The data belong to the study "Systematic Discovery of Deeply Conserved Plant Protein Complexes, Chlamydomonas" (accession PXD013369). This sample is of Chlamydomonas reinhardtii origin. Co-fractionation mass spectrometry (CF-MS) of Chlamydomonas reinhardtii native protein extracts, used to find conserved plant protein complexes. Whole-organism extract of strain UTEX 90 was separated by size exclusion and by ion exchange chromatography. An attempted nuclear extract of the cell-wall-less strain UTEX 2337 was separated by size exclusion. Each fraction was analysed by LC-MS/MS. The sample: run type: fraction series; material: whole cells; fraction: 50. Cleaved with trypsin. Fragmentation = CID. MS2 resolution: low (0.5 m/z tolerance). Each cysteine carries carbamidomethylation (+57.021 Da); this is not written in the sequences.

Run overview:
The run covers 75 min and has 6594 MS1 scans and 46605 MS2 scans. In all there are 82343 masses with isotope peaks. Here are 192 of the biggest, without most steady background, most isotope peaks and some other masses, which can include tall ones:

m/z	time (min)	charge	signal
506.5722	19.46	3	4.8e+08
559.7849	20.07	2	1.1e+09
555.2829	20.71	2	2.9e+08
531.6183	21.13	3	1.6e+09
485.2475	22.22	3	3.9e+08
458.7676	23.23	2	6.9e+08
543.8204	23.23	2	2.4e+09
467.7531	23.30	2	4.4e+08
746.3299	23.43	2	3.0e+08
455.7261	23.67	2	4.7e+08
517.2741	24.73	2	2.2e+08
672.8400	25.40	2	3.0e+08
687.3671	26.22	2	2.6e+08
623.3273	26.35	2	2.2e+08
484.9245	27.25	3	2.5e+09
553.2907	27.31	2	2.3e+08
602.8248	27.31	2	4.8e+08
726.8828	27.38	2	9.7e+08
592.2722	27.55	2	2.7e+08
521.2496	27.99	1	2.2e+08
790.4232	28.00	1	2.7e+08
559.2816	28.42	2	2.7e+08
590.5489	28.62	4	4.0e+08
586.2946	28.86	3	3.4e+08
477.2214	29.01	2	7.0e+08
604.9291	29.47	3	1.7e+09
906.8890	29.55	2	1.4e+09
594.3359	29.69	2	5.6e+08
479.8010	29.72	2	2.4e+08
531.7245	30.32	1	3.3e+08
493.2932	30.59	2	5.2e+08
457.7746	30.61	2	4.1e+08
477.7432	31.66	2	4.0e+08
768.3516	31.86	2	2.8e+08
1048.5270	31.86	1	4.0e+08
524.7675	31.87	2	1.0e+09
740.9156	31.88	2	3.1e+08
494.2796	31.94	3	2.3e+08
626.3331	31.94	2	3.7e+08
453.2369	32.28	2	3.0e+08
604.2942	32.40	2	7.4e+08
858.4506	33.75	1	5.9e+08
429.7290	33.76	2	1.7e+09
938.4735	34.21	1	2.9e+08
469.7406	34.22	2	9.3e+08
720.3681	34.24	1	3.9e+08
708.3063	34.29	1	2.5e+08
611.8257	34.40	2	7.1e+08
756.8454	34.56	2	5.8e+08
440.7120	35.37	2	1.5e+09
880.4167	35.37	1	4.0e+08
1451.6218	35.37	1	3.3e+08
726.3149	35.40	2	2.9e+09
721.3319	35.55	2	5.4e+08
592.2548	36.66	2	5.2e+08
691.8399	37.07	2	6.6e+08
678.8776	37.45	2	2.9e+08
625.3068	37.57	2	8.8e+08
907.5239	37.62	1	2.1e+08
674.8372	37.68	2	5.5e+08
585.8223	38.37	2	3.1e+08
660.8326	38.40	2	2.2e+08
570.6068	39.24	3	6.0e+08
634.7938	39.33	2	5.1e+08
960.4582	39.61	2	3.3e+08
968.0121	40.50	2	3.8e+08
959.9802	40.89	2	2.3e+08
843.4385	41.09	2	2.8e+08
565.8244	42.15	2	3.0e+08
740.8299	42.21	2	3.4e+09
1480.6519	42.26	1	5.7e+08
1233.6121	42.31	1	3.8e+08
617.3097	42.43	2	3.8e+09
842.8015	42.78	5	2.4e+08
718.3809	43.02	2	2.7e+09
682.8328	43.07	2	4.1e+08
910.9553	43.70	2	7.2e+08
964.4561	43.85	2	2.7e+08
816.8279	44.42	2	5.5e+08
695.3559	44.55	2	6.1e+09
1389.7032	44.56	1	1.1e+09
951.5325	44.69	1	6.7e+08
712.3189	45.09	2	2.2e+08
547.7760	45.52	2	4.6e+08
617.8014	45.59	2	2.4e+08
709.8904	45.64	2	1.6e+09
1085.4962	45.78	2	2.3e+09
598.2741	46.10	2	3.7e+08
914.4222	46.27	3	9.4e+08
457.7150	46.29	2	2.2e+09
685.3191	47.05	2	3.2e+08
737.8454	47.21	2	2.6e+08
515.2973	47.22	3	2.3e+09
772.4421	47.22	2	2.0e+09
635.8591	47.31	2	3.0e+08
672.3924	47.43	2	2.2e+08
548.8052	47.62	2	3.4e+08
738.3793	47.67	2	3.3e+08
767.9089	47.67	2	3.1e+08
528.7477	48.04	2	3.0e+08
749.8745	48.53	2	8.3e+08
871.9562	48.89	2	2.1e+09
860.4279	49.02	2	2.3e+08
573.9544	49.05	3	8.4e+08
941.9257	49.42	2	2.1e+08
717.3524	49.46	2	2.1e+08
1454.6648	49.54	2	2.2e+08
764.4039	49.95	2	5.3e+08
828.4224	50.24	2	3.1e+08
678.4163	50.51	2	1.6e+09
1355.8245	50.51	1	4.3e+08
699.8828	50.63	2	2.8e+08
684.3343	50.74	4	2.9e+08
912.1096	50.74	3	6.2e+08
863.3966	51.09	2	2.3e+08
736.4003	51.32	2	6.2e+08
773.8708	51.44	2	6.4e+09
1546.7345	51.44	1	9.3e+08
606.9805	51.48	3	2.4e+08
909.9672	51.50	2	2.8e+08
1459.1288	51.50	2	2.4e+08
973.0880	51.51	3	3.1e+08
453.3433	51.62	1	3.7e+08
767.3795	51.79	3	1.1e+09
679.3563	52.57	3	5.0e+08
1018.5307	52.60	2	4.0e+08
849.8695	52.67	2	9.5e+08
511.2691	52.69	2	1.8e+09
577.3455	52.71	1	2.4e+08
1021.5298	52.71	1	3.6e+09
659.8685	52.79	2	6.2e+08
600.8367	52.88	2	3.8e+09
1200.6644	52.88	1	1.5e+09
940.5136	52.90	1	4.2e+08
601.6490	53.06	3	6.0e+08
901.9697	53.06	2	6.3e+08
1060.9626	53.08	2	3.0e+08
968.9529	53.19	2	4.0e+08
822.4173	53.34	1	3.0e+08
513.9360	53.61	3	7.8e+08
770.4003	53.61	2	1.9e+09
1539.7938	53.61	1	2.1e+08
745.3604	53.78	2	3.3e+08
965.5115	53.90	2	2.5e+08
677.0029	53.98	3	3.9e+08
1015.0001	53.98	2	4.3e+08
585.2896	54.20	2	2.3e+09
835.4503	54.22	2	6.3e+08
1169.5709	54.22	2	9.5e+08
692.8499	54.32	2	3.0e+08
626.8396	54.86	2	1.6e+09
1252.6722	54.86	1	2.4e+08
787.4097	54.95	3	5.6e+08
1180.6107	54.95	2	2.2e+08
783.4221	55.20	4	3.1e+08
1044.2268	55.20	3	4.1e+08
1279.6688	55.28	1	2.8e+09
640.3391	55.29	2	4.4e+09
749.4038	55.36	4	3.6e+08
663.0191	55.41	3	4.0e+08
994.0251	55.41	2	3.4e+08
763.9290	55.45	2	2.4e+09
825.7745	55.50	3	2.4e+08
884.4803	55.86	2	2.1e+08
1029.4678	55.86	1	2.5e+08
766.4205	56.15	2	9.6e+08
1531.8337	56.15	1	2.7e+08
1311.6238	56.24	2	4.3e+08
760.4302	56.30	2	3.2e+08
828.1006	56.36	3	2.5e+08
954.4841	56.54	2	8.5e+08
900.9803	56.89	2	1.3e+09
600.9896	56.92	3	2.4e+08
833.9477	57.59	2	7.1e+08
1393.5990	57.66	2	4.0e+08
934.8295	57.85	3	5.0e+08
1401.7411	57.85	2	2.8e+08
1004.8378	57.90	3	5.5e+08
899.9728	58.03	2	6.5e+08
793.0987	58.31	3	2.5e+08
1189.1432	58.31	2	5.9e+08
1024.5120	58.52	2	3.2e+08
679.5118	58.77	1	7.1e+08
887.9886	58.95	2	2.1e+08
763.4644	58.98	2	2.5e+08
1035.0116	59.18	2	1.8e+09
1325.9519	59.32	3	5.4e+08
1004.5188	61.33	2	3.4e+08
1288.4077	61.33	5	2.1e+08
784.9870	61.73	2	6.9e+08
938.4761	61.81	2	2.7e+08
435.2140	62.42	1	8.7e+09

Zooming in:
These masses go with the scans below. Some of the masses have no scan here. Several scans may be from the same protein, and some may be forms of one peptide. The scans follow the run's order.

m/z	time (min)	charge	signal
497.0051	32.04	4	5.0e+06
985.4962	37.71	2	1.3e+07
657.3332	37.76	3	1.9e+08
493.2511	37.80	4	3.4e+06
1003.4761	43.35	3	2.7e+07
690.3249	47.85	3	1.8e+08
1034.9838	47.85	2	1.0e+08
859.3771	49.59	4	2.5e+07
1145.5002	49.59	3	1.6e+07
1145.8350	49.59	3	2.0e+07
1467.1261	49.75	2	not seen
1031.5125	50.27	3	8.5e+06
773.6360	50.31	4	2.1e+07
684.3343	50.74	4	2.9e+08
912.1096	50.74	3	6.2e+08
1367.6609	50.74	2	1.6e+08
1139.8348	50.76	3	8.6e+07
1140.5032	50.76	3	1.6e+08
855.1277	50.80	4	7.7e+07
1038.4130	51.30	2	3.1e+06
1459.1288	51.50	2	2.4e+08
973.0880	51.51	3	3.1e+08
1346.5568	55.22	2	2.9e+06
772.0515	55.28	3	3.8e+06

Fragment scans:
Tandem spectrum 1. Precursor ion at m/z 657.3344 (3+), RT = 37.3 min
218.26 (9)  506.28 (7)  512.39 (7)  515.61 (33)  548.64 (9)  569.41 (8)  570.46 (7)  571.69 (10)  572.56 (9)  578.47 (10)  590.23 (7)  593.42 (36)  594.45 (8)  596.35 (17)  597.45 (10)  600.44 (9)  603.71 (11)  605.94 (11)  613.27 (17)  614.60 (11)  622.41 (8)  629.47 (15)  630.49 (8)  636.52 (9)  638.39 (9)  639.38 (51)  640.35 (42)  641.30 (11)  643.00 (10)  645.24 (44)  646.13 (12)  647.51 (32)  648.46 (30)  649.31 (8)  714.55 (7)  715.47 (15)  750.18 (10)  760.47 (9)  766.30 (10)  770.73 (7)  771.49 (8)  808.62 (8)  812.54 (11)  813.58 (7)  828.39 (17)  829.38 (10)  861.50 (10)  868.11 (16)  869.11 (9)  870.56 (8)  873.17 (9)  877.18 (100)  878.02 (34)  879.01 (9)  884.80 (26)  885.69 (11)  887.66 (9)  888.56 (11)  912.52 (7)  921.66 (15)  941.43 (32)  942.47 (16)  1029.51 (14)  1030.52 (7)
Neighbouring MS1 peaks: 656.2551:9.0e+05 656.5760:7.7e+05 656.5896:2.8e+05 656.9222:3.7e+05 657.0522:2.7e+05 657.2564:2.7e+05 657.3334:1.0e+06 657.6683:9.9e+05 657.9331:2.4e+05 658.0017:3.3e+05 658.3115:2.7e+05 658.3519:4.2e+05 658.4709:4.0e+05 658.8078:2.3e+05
Assignment: KPEGWDDIPATIADKDAK (99%)
From: Calreticulin (Q9STD3)
Peak identities:
y2+	218.26
y6+	647.51
y7+	760.47
y8+	861.50
y10+	1029.51
y10++	515.61
y11++	571.69
y12++	629.47
y15++	808.62
y16++	873.17
y17++	921.66
b7+	828.39
b8+	941.43
b11++	605.94
b16++	877.18
y10-H2O++	506.28
b16-H2O++	868.11
b7+ isotope	829.38
b8+ isotope	942.47
y10+ isotope	1030.52

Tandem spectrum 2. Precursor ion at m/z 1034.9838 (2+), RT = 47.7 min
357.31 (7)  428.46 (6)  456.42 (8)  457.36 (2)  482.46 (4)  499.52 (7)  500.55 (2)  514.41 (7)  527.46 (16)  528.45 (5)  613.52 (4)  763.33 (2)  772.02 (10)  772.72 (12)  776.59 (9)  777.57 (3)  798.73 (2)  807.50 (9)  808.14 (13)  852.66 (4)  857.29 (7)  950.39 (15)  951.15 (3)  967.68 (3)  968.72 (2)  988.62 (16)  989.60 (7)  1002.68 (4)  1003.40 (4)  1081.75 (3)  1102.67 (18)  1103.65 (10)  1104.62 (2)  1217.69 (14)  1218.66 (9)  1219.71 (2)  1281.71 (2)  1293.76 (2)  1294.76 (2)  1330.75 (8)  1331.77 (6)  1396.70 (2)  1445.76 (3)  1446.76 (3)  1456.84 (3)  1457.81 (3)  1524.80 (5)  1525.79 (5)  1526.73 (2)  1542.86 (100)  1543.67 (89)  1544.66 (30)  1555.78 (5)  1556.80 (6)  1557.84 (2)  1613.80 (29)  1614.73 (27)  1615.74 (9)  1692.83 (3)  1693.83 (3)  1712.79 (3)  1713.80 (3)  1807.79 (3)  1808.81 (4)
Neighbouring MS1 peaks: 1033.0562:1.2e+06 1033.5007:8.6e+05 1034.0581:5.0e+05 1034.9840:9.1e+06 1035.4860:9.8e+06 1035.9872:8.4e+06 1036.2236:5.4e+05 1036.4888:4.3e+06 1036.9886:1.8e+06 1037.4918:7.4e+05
Assignment: GIWVAPDIDNPDYVHDDK (99%)
From: Calreticulin (Q9STD3)
Peak identities:
y4+	514.41
y5+	613.52
y6+	776.59
y8+	988.62
y9+	1102.67
y10+	1217.69
y11+	1330.75
y12+	1445.76
y13+	1542.86
y13++	772.02
y14+	1613.80
y14++	807.50
y15++	857.29
y16++	950.39
b3+	357.31
b4+	456.42
b5+	527.46
b8+	852.66
b9+	967.68
b10+	1081.75
b12+	1293.76
b13+	1456.84
b14+	1555.78
b15+	1692.83
y13-H2O+	1524.80
y13-NH3+	1525.79
a4+	428.46
a5+	499.52
b4+ isotope	457.36
b5+ isotope	528.45
y6+ isotope	777.57
b9+ isotope	968.72
y8+ isotope	989.60
y9+ isotope	1103.65
y10+ isotope	1218.66
b12+ isotope	1294.76
y11+ isotope	1331.77
y12+ isotope	1446.76
b13+ isotope	1457.81
y13-NH3+ isotope	1526.73
y13+ isotope	1543.67
b14+ isotope	1556.80
y14+ isotope	1614.73
b15+ isotope	1693.83

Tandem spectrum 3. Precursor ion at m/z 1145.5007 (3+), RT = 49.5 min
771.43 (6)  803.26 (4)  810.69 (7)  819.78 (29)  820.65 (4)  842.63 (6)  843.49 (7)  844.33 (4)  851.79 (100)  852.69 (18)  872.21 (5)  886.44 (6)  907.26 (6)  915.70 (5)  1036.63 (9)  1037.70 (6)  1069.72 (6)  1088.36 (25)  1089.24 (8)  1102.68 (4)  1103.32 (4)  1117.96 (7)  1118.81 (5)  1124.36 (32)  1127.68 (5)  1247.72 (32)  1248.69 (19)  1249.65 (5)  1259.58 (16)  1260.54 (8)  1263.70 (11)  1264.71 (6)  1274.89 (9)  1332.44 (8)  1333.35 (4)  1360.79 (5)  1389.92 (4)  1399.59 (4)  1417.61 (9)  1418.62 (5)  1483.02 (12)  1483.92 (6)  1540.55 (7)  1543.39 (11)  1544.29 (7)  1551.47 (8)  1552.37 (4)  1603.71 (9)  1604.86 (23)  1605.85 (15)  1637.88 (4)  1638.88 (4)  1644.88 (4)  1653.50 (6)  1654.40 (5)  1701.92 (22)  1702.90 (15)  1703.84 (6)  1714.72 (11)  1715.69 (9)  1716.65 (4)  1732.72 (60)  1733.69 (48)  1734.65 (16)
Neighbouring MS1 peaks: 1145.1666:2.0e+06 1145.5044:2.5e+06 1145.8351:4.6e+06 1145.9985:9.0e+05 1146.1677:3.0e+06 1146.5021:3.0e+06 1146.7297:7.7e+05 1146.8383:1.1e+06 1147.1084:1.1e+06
Assignment: KPEDWDDEEDGTWEPPM[Oxidation]IPNPEYKGEWK picked at isotope +1 (65%) / KPEDWDDEEDGTWEPPM[Oxidation]IPN[Deamidated]PEYKGEWK (35%)
From: Calreticulin (Q9STD3)
Peak identities (best match):
y8+	1036.63
y10+	1247.72
y11+	1360.79
y13+	1604.86
y14+	1701.92
y14++	851.79
y18++	1088.36
y21++	1274.89
y22++	1332.44
y23++	1389.92
y24++	1483.02
y27++	1653.50
b6+	771.43
b7+	886.44
b10+	1259.58
b12+	1417.61
b13+	1603.71
b14+	1732.72
b26++	1551.47
b12-H2O+	1399.59
b14-H2O+	1714.72
y10+ isotope	1248.69
b10+ isotope	1260.54
b12+ isotope	1418.62
y13+ isotope	1605.85
y14+ isotope	1702.90
b14-H2O+ isotope	1715.69
b14+ isotope	1733.69

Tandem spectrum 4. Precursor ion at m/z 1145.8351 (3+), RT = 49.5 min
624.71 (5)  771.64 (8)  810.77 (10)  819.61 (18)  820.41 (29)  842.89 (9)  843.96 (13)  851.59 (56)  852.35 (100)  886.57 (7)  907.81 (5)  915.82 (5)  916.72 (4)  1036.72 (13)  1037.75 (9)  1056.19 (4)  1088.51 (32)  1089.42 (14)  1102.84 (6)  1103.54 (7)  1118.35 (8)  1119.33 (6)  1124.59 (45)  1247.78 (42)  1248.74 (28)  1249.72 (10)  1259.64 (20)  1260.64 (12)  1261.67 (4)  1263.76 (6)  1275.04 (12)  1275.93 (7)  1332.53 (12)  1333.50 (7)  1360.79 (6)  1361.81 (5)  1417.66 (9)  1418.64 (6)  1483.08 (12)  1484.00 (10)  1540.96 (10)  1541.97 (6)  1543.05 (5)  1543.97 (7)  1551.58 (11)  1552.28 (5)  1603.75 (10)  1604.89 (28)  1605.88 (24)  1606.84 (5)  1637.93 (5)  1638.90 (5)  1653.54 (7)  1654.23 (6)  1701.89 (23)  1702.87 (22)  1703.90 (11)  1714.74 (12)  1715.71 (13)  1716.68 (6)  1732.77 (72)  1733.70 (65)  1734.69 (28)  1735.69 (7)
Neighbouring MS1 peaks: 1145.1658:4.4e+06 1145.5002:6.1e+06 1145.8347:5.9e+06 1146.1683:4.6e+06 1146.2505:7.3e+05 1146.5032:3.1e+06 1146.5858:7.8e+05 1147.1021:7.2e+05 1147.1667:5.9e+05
Assignment: KPEDWDDEEDGTWEPPM[Oxidation]IPN[Deamidated]PEYKGEWK picked at isotope +1 (70%) / KPEDWDDEEDGTWEPPM[Oxidation]IPNPEYKGEWK picked at isotope +2 (20%)
From: Calreticulin (Q9STD3)
Peak identities (best match):
y8+	1036.72
y13+	1605.88
y14++	852.35
y18++	1088.51
y21++	1275.04
y22++	1332.53
y24++	1483.08
y25++	1540.96
b7+	886.57
b10+	1259.64
b12+	1417.66
b13+	1603.75
b14+	1732.77
b26++	1551.58
b14-H2O+	1714.74
b10+ isotope	1260.64
b12+ isotope	1418.64
y13+ isotope	1606.84
b14-H2O+ isotope	1715.71
b14+ isotope	1733.70

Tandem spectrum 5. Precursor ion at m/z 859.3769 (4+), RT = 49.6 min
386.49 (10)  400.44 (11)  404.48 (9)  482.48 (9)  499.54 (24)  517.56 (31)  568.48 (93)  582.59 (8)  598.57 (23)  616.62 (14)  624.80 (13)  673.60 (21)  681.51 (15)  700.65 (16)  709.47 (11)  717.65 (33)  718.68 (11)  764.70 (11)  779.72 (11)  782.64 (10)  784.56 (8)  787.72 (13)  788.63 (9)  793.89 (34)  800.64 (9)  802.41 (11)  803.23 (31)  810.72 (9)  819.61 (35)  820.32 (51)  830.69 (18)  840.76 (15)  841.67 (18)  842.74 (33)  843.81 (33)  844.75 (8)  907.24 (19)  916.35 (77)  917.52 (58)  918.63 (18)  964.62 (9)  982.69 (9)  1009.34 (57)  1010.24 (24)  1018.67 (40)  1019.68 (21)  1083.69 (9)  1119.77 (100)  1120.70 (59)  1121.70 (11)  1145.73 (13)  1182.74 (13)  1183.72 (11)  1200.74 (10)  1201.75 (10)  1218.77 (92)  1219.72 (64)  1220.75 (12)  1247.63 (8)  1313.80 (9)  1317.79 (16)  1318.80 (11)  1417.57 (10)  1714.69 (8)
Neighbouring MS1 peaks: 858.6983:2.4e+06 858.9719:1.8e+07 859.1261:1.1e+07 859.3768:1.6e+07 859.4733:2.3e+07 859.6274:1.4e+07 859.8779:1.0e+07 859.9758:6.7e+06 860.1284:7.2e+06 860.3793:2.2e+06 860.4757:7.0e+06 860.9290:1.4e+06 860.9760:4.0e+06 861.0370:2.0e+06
Assignment: KPEDWDDEEDGTWEPPM[Oxidation]IPNPEYKGEWK picked at isotope +1 (35%) / KPEDWDDEEDGTWEPPM[Oxidation]IPN[Deamidated]PEYKGEWK (10%)
From: Calreticulin (Q9STD3), if the peptide is right
Peak identities (best match):
y10+	1247.63
y13++	803.23
y15++	916.35
y16++	1009.34
y19++	1145.73
b6++	386.49
b12+	1417.57
b12++	709.47
b13++	802.41
b14-H2O+	1714.69

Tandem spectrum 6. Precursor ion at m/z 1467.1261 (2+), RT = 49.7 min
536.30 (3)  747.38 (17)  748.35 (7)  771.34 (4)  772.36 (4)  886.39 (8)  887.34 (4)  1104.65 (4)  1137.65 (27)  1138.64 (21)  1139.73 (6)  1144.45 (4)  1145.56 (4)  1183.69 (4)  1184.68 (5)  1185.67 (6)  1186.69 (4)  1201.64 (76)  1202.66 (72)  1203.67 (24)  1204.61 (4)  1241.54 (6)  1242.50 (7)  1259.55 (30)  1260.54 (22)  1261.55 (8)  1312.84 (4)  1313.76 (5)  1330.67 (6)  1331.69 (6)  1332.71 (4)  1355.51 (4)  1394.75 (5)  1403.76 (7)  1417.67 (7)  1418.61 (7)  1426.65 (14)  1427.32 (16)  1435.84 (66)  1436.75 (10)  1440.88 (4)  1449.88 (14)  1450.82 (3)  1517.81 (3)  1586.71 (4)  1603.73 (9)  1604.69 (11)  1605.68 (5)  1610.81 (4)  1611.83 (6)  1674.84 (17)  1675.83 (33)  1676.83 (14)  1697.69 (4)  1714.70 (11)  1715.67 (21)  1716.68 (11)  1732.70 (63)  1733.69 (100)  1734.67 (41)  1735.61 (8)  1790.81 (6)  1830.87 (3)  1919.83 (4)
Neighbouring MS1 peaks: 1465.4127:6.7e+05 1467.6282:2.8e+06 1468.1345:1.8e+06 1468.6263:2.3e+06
Assignment: KPEDWDDEEDGTWEPPM[Oxidation]IPNPEYK (99%)
From: Calreticulin (Q9STD3)
Peak identities:
y4+	536.30
y6+	747.38
y9+	1104.65
y10+	1201.64
y11+	1330.67
y14+	1674.84
b6+	771.34
b7+	886.39
b9+	1144.45
b10+	1259.55
b12+	1417.67
b13+	1603.73
b14+	1732.70
y10-H2O+	1183.69
y10-NH3+	1184.68
y11-NH3+	1313.76
b10-H2O+	1241.54
b10-NH3+	1242.50
b13-NH3+	1586.71
b14-H2O+	1714.70
b14-NH3+	1715.67
y6+ isotope	748.35
b7+ isotope	887.34
y10+ isotope	1202.66
b10+ isotope	1260.54
b12+ isotope	1418.61
b14-NH3+ isotope	1716.68

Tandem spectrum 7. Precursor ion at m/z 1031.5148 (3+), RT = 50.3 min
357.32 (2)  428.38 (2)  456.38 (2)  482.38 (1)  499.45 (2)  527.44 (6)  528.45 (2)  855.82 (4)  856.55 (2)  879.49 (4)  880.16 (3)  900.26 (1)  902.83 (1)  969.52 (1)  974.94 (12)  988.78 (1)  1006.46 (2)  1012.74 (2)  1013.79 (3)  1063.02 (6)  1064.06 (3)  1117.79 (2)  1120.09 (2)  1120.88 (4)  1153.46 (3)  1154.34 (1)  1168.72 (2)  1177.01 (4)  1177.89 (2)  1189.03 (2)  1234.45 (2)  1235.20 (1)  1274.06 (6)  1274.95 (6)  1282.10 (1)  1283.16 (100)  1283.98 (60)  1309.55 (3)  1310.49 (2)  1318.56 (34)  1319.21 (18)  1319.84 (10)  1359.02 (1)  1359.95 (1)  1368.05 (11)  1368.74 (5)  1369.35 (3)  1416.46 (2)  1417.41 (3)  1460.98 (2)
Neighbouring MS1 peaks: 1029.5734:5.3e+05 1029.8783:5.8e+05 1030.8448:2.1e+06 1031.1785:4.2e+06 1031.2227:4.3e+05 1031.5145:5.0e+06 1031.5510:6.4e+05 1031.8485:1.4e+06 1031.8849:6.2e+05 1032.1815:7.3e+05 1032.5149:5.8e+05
Assignment: GIWVAPDIDNPDYVHDDKLYN[Deamidated]FKDLK picked at isotope +1 (55%) / GIWVAPDIDN[Deamidated]PDYVHDDKLYNFKDLK picked at isotope +1 (35%)
From: Calreticulin (Q9STD3)
Peak identities (best match):
y17++	1063.02
y18++	1120.88
y19++	1177.01
y21++	1283.16
y21+++	855.82
y22++	1318.56
y22+++	879.49
y23++	1368.05
y24+++	974.94
b4+	456.38
b5+	527.44
y21-H2O++	1274.06
y22-H2O++	1309.55
b5+ isotope	528.45

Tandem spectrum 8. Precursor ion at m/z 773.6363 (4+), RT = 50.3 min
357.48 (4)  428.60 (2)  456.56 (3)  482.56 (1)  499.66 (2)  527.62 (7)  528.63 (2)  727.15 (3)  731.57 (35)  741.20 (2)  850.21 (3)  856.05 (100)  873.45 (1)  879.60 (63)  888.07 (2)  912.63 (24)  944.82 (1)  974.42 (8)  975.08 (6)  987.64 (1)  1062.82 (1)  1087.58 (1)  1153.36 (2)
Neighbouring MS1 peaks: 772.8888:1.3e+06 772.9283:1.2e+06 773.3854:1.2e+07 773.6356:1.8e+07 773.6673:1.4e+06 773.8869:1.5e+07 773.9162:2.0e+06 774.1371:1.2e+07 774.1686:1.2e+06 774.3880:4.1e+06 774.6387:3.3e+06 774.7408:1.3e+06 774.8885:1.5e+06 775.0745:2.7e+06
Assignment: GIWVAPDIDNPDYVHDDKLYNFKDLK picked at isotope +1 (65%)
From: Calreticulin (Q9STD3), if the peptide is right
Peak identities:
y24+++	974.42
b4+	456.56
b5+	527.62
a5+	499.66
b5+ isotope	528.63

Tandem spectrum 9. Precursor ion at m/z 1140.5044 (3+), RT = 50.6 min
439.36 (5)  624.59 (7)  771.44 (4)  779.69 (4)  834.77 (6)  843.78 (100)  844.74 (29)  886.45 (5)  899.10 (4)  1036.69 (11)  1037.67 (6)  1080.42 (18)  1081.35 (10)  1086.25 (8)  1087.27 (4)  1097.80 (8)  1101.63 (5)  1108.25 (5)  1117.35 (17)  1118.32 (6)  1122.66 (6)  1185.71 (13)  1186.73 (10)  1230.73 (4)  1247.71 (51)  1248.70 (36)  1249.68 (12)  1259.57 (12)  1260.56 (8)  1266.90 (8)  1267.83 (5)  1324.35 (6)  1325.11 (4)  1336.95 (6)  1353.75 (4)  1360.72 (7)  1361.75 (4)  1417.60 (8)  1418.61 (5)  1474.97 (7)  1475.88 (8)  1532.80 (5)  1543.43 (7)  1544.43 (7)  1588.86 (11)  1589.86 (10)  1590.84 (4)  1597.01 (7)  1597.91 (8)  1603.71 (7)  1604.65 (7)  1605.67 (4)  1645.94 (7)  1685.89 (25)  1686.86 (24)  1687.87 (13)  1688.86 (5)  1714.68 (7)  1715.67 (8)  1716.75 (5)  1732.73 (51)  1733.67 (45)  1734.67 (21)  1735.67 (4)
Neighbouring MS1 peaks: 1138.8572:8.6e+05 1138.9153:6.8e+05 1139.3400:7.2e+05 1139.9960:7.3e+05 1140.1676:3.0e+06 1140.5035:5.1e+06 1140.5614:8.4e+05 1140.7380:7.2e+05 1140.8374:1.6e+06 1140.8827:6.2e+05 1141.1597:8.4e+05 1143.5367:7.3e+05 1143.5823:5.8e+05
Assignment: KPEDWDDEEDGTWEPPMIPNPEYKGEWK picked at isotope +2 (65%) / KPEDWDDEEDGTWEPPMIPN[Deamidated]PEYKGEWK picked at isotope +1 (25%)
From: Calreticulin (Q9STD3)
Peak identities (best match):
y8+	1036.69
y10+	1247.71
y11+	1360.72
y13+	1588.86
y14+	1685.89
y14++	843.78
y18++	1080.42
y21++	1266.90
y22++	1324.35
y26++	1597.01
b6+	771.44
b7+	886.45
b10+	1259.57
b12+	1417.60
b13+	1603.71
b14+	1732.73
b18++	1086.25
b26++	1543.43
y10-NH3+	1230.73
y15-H2O++	899.10
b14-H2O+	1714.68
y8+ isotope	1037.67
y10+ isotope	1248.70
b10+ isotope	1260.56
y11+ isotope	1361.75
b12+ isotope	1418.61
y13+ isotope	1589.86
b13+ isotope	1604.65
y14+ isotope	1686.86
b14-H2O+ isotope	1715.67
b14+ isotope	1733.67

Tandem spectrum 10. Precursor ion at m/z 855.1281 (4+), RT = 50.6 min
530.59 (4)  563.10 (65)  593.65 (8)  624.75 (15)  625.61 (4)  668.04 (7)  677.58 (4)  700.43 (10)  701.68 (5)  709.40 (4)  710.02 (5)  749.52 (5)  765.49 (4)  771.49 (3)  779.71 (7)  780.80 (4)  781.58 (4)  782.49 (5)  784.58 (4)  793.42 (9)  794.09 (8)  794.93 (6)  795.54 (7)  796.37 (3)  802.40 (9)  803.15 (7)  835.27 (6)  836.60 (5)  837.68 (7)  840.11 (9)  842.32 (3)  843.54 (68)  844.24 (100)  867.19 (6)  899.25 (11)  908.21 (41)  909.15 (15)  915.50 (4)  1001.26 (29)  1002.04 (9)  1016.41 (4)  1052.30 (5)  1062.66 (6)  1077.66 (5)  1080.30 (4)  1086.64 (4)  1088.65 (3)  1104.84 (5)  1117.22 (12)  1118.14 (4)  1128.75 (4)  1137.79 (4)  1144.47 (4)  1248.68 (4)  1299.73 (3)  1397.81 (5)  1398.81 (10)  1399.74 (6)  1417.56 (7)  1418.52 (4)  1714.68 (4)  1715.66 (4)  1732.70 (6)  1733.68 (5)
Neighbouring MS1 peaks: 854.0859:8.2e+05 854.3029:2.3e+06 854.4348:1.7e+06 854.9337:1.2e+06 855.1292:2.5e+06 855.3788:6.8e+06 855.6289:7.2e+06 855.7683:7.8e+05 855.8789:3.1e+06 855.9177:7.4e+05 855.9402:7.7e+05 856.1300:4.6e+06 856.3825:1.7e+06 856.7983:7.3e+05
Relative to scan 6, the neutral mass is about 484.25 Da heavier. The peaks in common include scan 6's b6+, b9+, b12+ and b14+.
Assignment: KPEDWDDEEDGTWEPPMIPNPEYKGEWK (90%)
From: Calreticulin (Q9STD3)
Peak identities:
y10++	624.75
y14++	843.54
y14+++	563.10
y15++	908.21
y16++	1001.26
y18++	1080.30
y19++	1137.79
b6+	771.49
b9+	1144.47
b12+	1417.56
b12++	709.40
b13++	802.40
b14+	1732.70
b12-H2O++	700.43
b14-H2O+	1714.68
y6-NH3+ or b13-H2O++	793.42
y15-H2O++ or y15-NH3++	899.25
b12+ isotope	1418.52
b14+ isotope	1733.68

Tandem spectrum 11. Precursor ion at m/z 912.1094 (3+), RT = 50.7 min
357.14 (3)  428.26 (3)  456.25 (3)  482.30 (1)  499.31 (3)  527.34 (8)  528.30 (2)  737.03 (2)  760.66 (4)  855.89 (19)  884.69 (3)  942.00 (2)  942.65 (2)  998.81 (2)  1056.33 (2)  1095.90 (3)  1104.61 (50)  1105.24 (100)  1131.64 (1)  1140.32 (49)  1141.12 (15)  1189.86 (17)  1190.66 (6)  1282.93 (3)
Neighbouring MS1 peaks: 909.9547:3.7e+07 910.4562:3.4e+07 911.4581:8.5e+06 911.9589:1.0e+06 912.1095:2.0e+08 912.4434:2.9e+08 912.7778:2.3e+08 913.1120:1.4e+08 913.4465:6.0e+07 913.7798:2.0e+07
Relative to scan 2, this peptide measures about 665.35 Da heavier. Recurring here: that scan's b3+, b4+ and b5+. Shifted by that mass, divided by the ion's charge: that scan's y13++ to 1104.61 (y18++ here), y14++ to 1140.32 (y19++ here), y15++ to 1189.86 (y20++ here), y16++ to 1282.93 (y21++ here).
Assignment: GIWVAPDIDNPDYVHDDKLYNFK (90%)
From: Calreticulin (Q9STD3)
Peak identities:
y14++	884.69
y16++	998.81
y18++	1104.61
y19++	1140.32
y19+++	760.66
y20++	1189.86
y21++	1282.93
y21+++	855.89
b3+	357.14
b4+	456.25
b5+	527.34
a4+	428.26
a5+	499.31
b5+ isotope	528.30

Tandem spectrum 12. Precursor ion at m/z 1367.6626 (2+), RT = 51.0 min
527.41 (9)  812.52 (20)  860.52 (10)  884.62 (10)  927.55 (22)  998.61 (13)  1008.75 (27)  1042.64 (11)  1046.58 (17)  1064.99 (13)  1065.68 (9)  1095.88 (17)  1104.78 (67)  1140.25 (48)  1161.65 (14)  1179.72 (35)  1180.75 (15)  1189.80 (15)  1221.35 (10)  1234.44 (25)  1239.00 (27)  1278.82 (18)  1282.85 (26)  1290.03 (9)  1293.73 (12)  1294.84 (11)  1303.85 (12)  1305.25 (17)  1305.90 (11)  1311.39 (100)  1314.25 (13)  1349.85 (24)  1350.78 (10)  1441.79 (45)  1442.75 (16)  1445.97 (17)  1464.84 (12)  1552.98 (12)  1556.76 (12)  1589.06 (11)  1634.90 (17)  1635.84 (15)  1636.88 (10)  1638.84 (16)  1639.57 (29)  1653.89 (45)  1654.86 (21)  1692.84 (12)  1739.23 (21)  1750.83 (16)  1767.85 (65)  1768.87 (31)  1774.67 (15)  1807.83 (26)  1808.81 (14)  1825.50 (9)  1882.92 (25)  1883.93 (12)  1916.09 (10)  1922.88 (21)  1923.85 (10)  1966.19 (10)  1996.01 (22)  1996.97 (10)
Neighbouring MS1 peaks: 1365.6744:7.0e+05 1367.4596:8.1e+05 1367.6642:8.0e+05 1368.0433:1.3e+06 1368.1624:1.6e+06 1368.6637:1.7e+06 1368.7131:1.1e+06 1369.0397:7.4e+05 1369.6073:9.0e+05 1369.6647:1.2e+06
Same neutral mass as scan 11, at another charge and at about the same time. Shared peaks include scan 11's b5+, y14++, y16++, y18++, y19++, y20++ and y21++.
Assignment: GIWVAPDIDNPDYVHDDKLYNFK (99%)
From: Calreticulin (Q9STD3)
Peak identities:
y6+	812.52
y7+	927.55
y8+	1042.64
y9+	1179.72
y10+	1278.82
y11+	1441.79
y12+	1556.76
y13+	1653.89
y14+	1767.85
y14++	884.62
y15+	1882.92
y16+	1996.01
y16++	998.61
y18++	1104.78
y19++	1140.25
y20++	1189.80
y21++	1282.85
b5+	527.41
b12+	1293.73
b15+	1692.84
b16+	1807.83
b17+	1922.88
b21++	1221.35
y14-NH3+	1750.83
b11-NH3+ or y9-H2O+	1161.65
y9+ isotope	1180.75
b12+ isotope	1294.84
y11+ isotope	1442.75
y13+ isotope	1654.86
y14+ isotope	1768.87
b16+ isotope	1808.81
y15+ isotope	1883.93
b17+ isotope	1923.85
y16+ isotope	1996.97

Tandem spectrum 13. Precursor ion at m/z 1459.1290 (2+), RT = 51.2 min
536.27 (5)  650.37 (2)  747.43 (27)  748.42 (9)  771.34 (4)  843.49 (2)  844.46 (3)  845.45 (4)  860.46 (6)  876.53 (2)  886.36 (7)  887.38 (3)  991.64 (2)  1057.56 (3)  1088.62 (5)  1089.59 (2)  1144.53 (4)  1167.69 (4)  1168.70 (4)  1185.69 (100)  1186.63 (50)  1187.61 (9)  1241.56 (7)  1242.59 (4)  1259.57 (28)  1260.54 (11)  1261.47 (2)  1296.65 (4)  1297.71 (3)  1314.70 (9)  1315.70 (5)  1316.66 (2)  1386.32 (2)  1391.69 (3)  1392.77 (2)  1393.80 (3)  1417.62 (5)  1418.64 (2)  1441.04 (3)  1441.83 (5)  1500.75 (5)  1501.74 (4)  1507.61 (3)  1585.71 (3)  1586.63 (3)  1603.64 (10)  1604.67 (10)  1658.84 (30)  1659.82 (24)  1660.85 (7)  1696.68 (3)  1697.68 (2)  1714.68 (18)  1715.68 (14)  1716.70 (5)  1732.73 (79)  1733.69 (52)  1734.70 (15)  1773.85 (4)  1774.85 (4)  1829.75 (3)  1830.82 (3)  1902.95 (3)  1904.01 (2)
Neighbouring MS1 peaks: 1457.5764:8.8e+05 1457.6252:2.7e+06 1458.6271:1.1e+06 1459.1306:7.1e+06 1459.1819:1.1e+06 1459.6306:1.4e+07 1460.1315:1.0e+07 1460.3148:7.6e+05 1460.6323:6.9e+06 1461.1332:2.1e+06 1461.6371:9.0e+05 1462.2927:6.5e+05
Relative to scan 6, the neutral mass is about 15.99 Da lighter. The peaks in common include that scan's b7+, b9+, b10+, b12+, b13+, b14+, y4+ and y6+. Moved by the same mass: scan 6's y9+ to 1088.62, y10+ to 1185.69, y11+ to 1314.70, y14+ to 1658.84.
Assignment: KPEDWDDEEDGTWEPPMIPNPEYK (99%)
From: Calreticulin (Q9STD3)
Peak identities:
y4+	536.27
y5+	650.37
y6+	747.43
y7+	860.46
y8+	991.64
y9+	1088.62
y10+	1185.69
y11+	1314.70
y12+	1500.75
y14+	1658.84
y15+	1773.85
y16+	1902.95
b6+	771.34
b7+	886.36
b9+	1144.53
b10+	1259.57
b12+	1417.62
b13+	1603.64
b14+	1732.73
b15+	1829.75
y7-NH3+	843.49
y10-H2O+	1167.69
y11-H2O+	1296.65
b10-H2O+	1241.56
b13-H2O+	1585.71
b14-H2O+	1714.68
y6+ isotope	748.42
b7+ isotope	887.38
y9+ isotope	1089.59
y10+ isotope	1186.63
b10+ isotope	1260.54
y11+ isotope	1315.70
b12+ isotope	1418.64
y12+ isotope	1501.74
b13+ isotope	1604.67
y14+ isotope	1659.82
b14+ isotope	1733.69
y15+ isotope	1774.85
b15+ isotope	1830.82
y16+ isotope	1904.01

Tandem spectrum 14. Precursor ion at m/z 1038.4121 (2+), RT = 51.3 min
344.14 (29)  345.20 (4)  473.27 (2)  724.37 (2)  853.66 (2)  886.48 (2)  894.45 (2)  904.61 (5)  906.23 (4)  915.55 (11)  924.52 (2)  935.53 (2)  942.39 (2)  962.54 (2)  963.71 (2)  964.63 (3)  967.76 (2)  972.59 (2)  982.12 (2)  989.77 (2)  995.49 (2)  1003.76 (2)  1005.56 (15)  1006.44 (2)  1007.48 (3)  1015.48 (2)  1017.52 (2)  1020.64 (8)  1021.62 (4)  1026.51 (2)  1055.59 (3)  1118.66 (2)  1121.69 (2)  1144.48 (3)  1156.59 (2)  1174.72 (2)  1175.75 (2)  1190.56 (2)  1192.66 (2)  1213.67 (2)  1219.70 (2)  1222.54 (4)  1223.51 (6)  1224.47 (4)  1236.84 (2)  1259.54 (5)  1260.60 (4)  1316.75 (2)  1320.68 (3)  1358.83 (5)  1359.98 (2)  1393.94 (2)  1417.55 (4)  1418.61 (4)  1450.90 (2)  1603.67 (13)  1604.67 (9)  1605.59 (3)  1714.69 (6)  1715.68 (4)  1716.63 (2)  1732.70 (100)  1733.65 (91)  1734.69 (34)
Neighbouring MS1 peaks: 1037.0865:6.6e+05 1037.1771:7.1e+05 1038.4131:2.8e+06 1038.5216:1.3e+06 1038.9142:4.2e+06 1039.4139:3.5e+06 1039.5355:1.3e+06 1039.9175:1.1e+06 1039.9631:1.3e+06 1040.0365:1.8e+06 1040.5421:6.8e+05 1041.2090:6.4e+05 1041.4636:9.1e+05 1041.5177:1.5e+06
Compared with scan 13, the neutral mass is about 841.43 Da lighter. Recurring here: scan 13's b7+, b9+, b10+, b12+, b13+ and b14+. Moved by the same mass: that scan's y10+ to 344.14 (y3+ here), y11+ to 473.27 (y4+ here).
Assignment: KPEDWDDEEDGTWEPPM (99%)
From: Calreticulin (Q9STD3)
Peak identities:
y3+	344.14
y4+	473.27
b7+	886.48
b8+	1015.48
b9+	1144.48
b10+	1259.54
b12+	1417.55
b13+	1603.67
b14+	1732.70
b15++	915.55
b14-H2O+	1714.69
b10+ isotope	1260.60
b12+ isotope	1418.61
b13+ isotope	1604.67
b14+ isotope	1733.65

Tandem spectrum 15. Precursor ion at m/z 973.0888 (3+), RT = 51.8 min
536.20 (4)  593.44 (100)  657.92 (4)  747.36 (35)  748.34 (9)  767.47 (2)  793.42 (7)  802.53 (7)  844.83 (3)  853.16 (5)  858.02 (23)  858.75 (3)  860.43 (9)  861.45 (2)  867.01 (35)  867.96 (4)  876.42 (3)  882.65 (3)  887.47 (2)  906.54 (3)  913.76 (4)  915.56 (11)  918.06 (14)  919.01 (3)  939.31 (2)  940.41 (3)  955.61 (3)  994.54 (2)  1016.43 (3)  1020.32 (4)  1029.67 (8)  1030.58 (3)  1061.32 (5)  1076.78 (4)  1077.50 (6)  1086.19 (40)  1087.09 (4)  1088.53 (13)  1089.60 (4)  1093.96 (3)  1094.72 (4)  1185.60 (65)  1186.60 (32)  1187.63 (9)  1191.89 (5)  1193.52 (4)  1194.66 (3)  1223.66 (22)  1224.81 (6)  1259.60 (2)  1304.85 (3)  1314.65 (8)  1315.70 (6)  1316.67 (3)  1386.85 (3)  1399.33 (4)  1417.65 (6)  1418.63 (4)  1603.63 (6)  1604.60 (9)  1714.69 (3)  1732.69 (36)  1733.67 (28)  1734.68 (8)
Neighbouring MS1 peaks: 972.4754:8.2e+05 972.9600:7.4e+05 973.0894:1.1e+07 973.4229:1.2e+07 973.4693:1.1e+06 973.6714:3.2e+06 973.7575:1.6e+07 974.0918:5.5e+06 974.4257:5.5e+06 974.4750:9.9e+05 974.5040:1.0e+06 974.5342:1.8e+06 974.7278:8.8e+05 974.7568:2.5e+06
Same neutral mass as scan 13, in a different charge state. The peaks in common include that scan's b13+, b14+, y4+, y6+, y7+, y9+, y10+ and y11+.
Assignment: KPEDWDDEEDGTWEPPMIPNPEYK (99%)
From: Calreticulin (Q9STD3)
Peak identities:
y4+	536.20
y6+	747.36
y7+	860.43
y9+	1088.53
y10+	1185.60
y10++	593.44
y11+	1314.65
y11++	657.92
y15++	887.47
y17++	1016.43
b10+	1259.60
b12+	1417.65
b13+	1603.63
b13++	802.53
b14+	1732.69
b14++	867.01
b15++	915.56
b18++	1086.19
b14-H2O+	1714.69
b14-H2O++	858.02
y6+ isotope	748.34
y7+ isotope	861.45
y9+ isotope	1089.60
y10+ isotope	1186.60
y11+ isotope	1315.70
b12+ isotope	1418.63
b14+ isotope	1733.67

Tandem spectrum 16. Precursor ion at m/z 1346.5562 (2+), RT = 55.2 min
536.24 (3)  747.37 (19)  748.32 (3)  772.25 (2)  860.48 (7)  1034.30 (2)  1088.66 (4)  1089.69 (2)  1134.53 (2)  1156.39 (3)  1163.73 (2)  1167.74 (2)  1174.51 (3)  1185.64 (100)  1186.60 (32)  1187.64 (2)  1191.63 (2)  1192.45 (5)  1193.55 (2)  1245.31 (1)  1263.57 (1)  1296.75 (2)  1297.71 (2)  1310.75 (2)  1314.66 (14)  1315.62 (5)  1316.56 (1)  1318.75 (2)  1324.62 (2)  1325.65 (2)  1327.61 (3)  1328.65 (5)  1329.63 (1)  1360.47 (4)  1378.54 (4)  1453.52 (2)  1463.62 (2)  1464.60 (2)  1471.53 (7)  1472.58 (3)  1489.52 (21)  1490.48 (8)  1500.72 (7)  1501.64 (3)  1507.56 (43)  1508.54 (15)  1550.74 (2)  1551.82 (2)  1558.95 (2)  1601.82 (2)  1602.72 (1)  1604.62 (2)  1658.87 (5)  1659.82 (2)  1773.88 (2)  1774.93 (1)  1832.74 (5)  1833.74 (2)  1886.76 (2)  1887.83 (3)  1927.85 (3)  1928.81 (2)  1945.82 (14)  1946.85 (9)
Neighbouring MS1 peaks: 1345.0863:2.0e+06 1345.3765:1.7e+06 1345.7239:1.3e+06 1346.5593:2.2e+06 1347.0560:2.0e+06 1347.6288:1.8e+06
Compared with scan 13, this peptide measures about 225.15 Da lighter. Recurring here: that scan's y6+, y7+, y9+, y10+, y11+, y12+, y14+ and y15+. Shifted by that mass: that scan's b12+ to 1192.45 (b10+ here), b13+ to 1378.54 (b11+ here), b14+ to 1507.56 (b12+ here), b15+ to 1604.62 (b13+ here).
Assignment: EDWDDEEDGTWEPPMIPNPEYK (90%)
From: Calreticulin (Q9STD3)
Peak identities:
y4+	536.24
y6+	747.37
y7+	860.48
y9+	1088.66
y10+	1185.64
y11+	1314.66
y12+	1500.72
y14+	1658.87
y15+	1773.88
b10+	1192.45
b11+	1378.54
b12+	1507.56
b13+	1604.62
b15+	1832.74
b16+	1945.82
y10-H2O+	1167.74
b6-H2O+	772.25
b10-H2O+	1174.51
b11-H2O+	1360.47
b12-H2O+	1489.52
b16-H2O+	1927.85
y6+ isotope	748.32
y9+ isotope	1089.69
y10+ isotope	1186.60
b10+ isotope	1193.55
y11+ isotope	1315.62
b12-H2O+ isotope	1490.48
y12+ isotope	1501.64
b12+ isotope	1508.54
y14+ isotope	1659.82
y15+ isotope	1774.93
b15+ isotope	1833.74
b16+ isotope	1946.85

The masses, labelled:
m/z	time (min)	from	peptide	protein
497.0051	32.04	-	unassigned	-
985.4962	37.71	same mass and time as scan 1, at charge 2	KPEGWDDIPATIADKDAK	Calreticulin (Q9STD3)
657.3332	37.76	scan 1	KPEGWDDIPATIADKDAK	Calreticulin (Q9STD3)
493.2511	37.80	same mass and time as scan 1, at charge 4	KPEGWDDIPATIADKDAK	Calreticulin (Q9STD3)
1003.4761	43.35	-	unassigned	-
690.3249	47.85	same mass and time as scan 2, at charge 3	GIWVAPDIDNPDYVHDDK	Calreticulin (Q9STD3)
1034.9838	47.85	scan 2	GIWVAPDIDNPDYVHDDK	Calreticulin (Q9STD3)
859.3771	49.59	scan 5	KPEDWDDEEDGTWEPPM[Oxidation]IPNPEYKGEWK picked at isotope +1 (only a guess)	Calreticulin (Q9STD3), if the peptide is right
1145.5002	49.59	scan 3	KPEDWDDEEDGTWEPPM[Oxidation]IPNPEYKGEWK picked at isotope +1 (uncertain)	Calreticulin (Q9STD3)
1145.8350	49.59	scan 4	KPEDWDDEEDGTWEPPM[Oxidation]IPN[Deamidated]PEYKGEWK picked at isotope +1 (uncertain)	Calreticulin (Q9STD3)
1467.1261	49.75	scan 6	KPEDWDDEEDGTWEPPM[Oxidation]IPNPEYK	Calreticulin (Q9STD3)
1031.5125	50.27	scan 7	GIWVAPDIDNPDYVHDDKLYN[Deamidated]FKDLK picked at isotope +1 (uncertain)	Calreticulin (Q9STD3)
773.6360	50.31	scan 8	GIWVAPDIDNPDYVHDDKLYNFKDLK picked at isotope +1 (uncertain)	Calreticulin (Q9STD3), if the peptide is right
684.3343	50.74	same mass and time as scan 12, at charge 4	GIWVAPDIDNPDYVHDDKLYNFK	Calreticulin (Q9STD3)
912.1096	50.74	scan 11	GIWVAPDIDNPDYVHDDKLYNFK	Calreticulin (Q9STD3)
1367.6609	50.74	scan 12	GIWVAPDIDNPDYVHDDKLYNFK	Calreticulin (Q9STD3)
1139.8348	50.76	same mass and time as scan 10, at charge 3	KPEDWDDEEDGTWEPPMIPNPEYKGEWK	Calreticulin (Q9STD3)
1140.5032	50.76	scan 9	KPEDWDDEEDGTWEPPMIPNPEYKGEWK picked at isotope +2 (uncertain)	Calreticulin (Q9STD3)
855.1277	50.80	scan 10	KPEDWDDEEDGTWEPPMIPNPEYKGEWK	Calreticulin (Q9STD3)
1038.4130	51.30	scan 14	KPEDWDDEEDGTWEPPM	Calreticulin (Q9STD3)
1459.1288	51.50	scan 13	KPEDWDDEEDGTWEPPMIPNPEYK	Calreticulin (Q9STD3)
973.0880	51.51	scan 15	KPEDWDDEEDGTWEPPMIPNPEYK	Calreticulin (Q9STD3)
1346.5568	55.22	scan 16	EDWDDEEDGTWEPPMIPNPEYK	Calreticulin (Q9STD3)
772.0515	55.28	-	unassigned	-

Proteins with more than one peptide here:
- Scans 1, 2, 3, 4, 6, 7, 9, 10, 11, 12, 13, 14, 15 and 16: 8 peptides of Calreticulin (Q9STD3). These scans cover residues 235-280 and 291-316 of its 420 residues. Scans 5 and 8 may belong here too.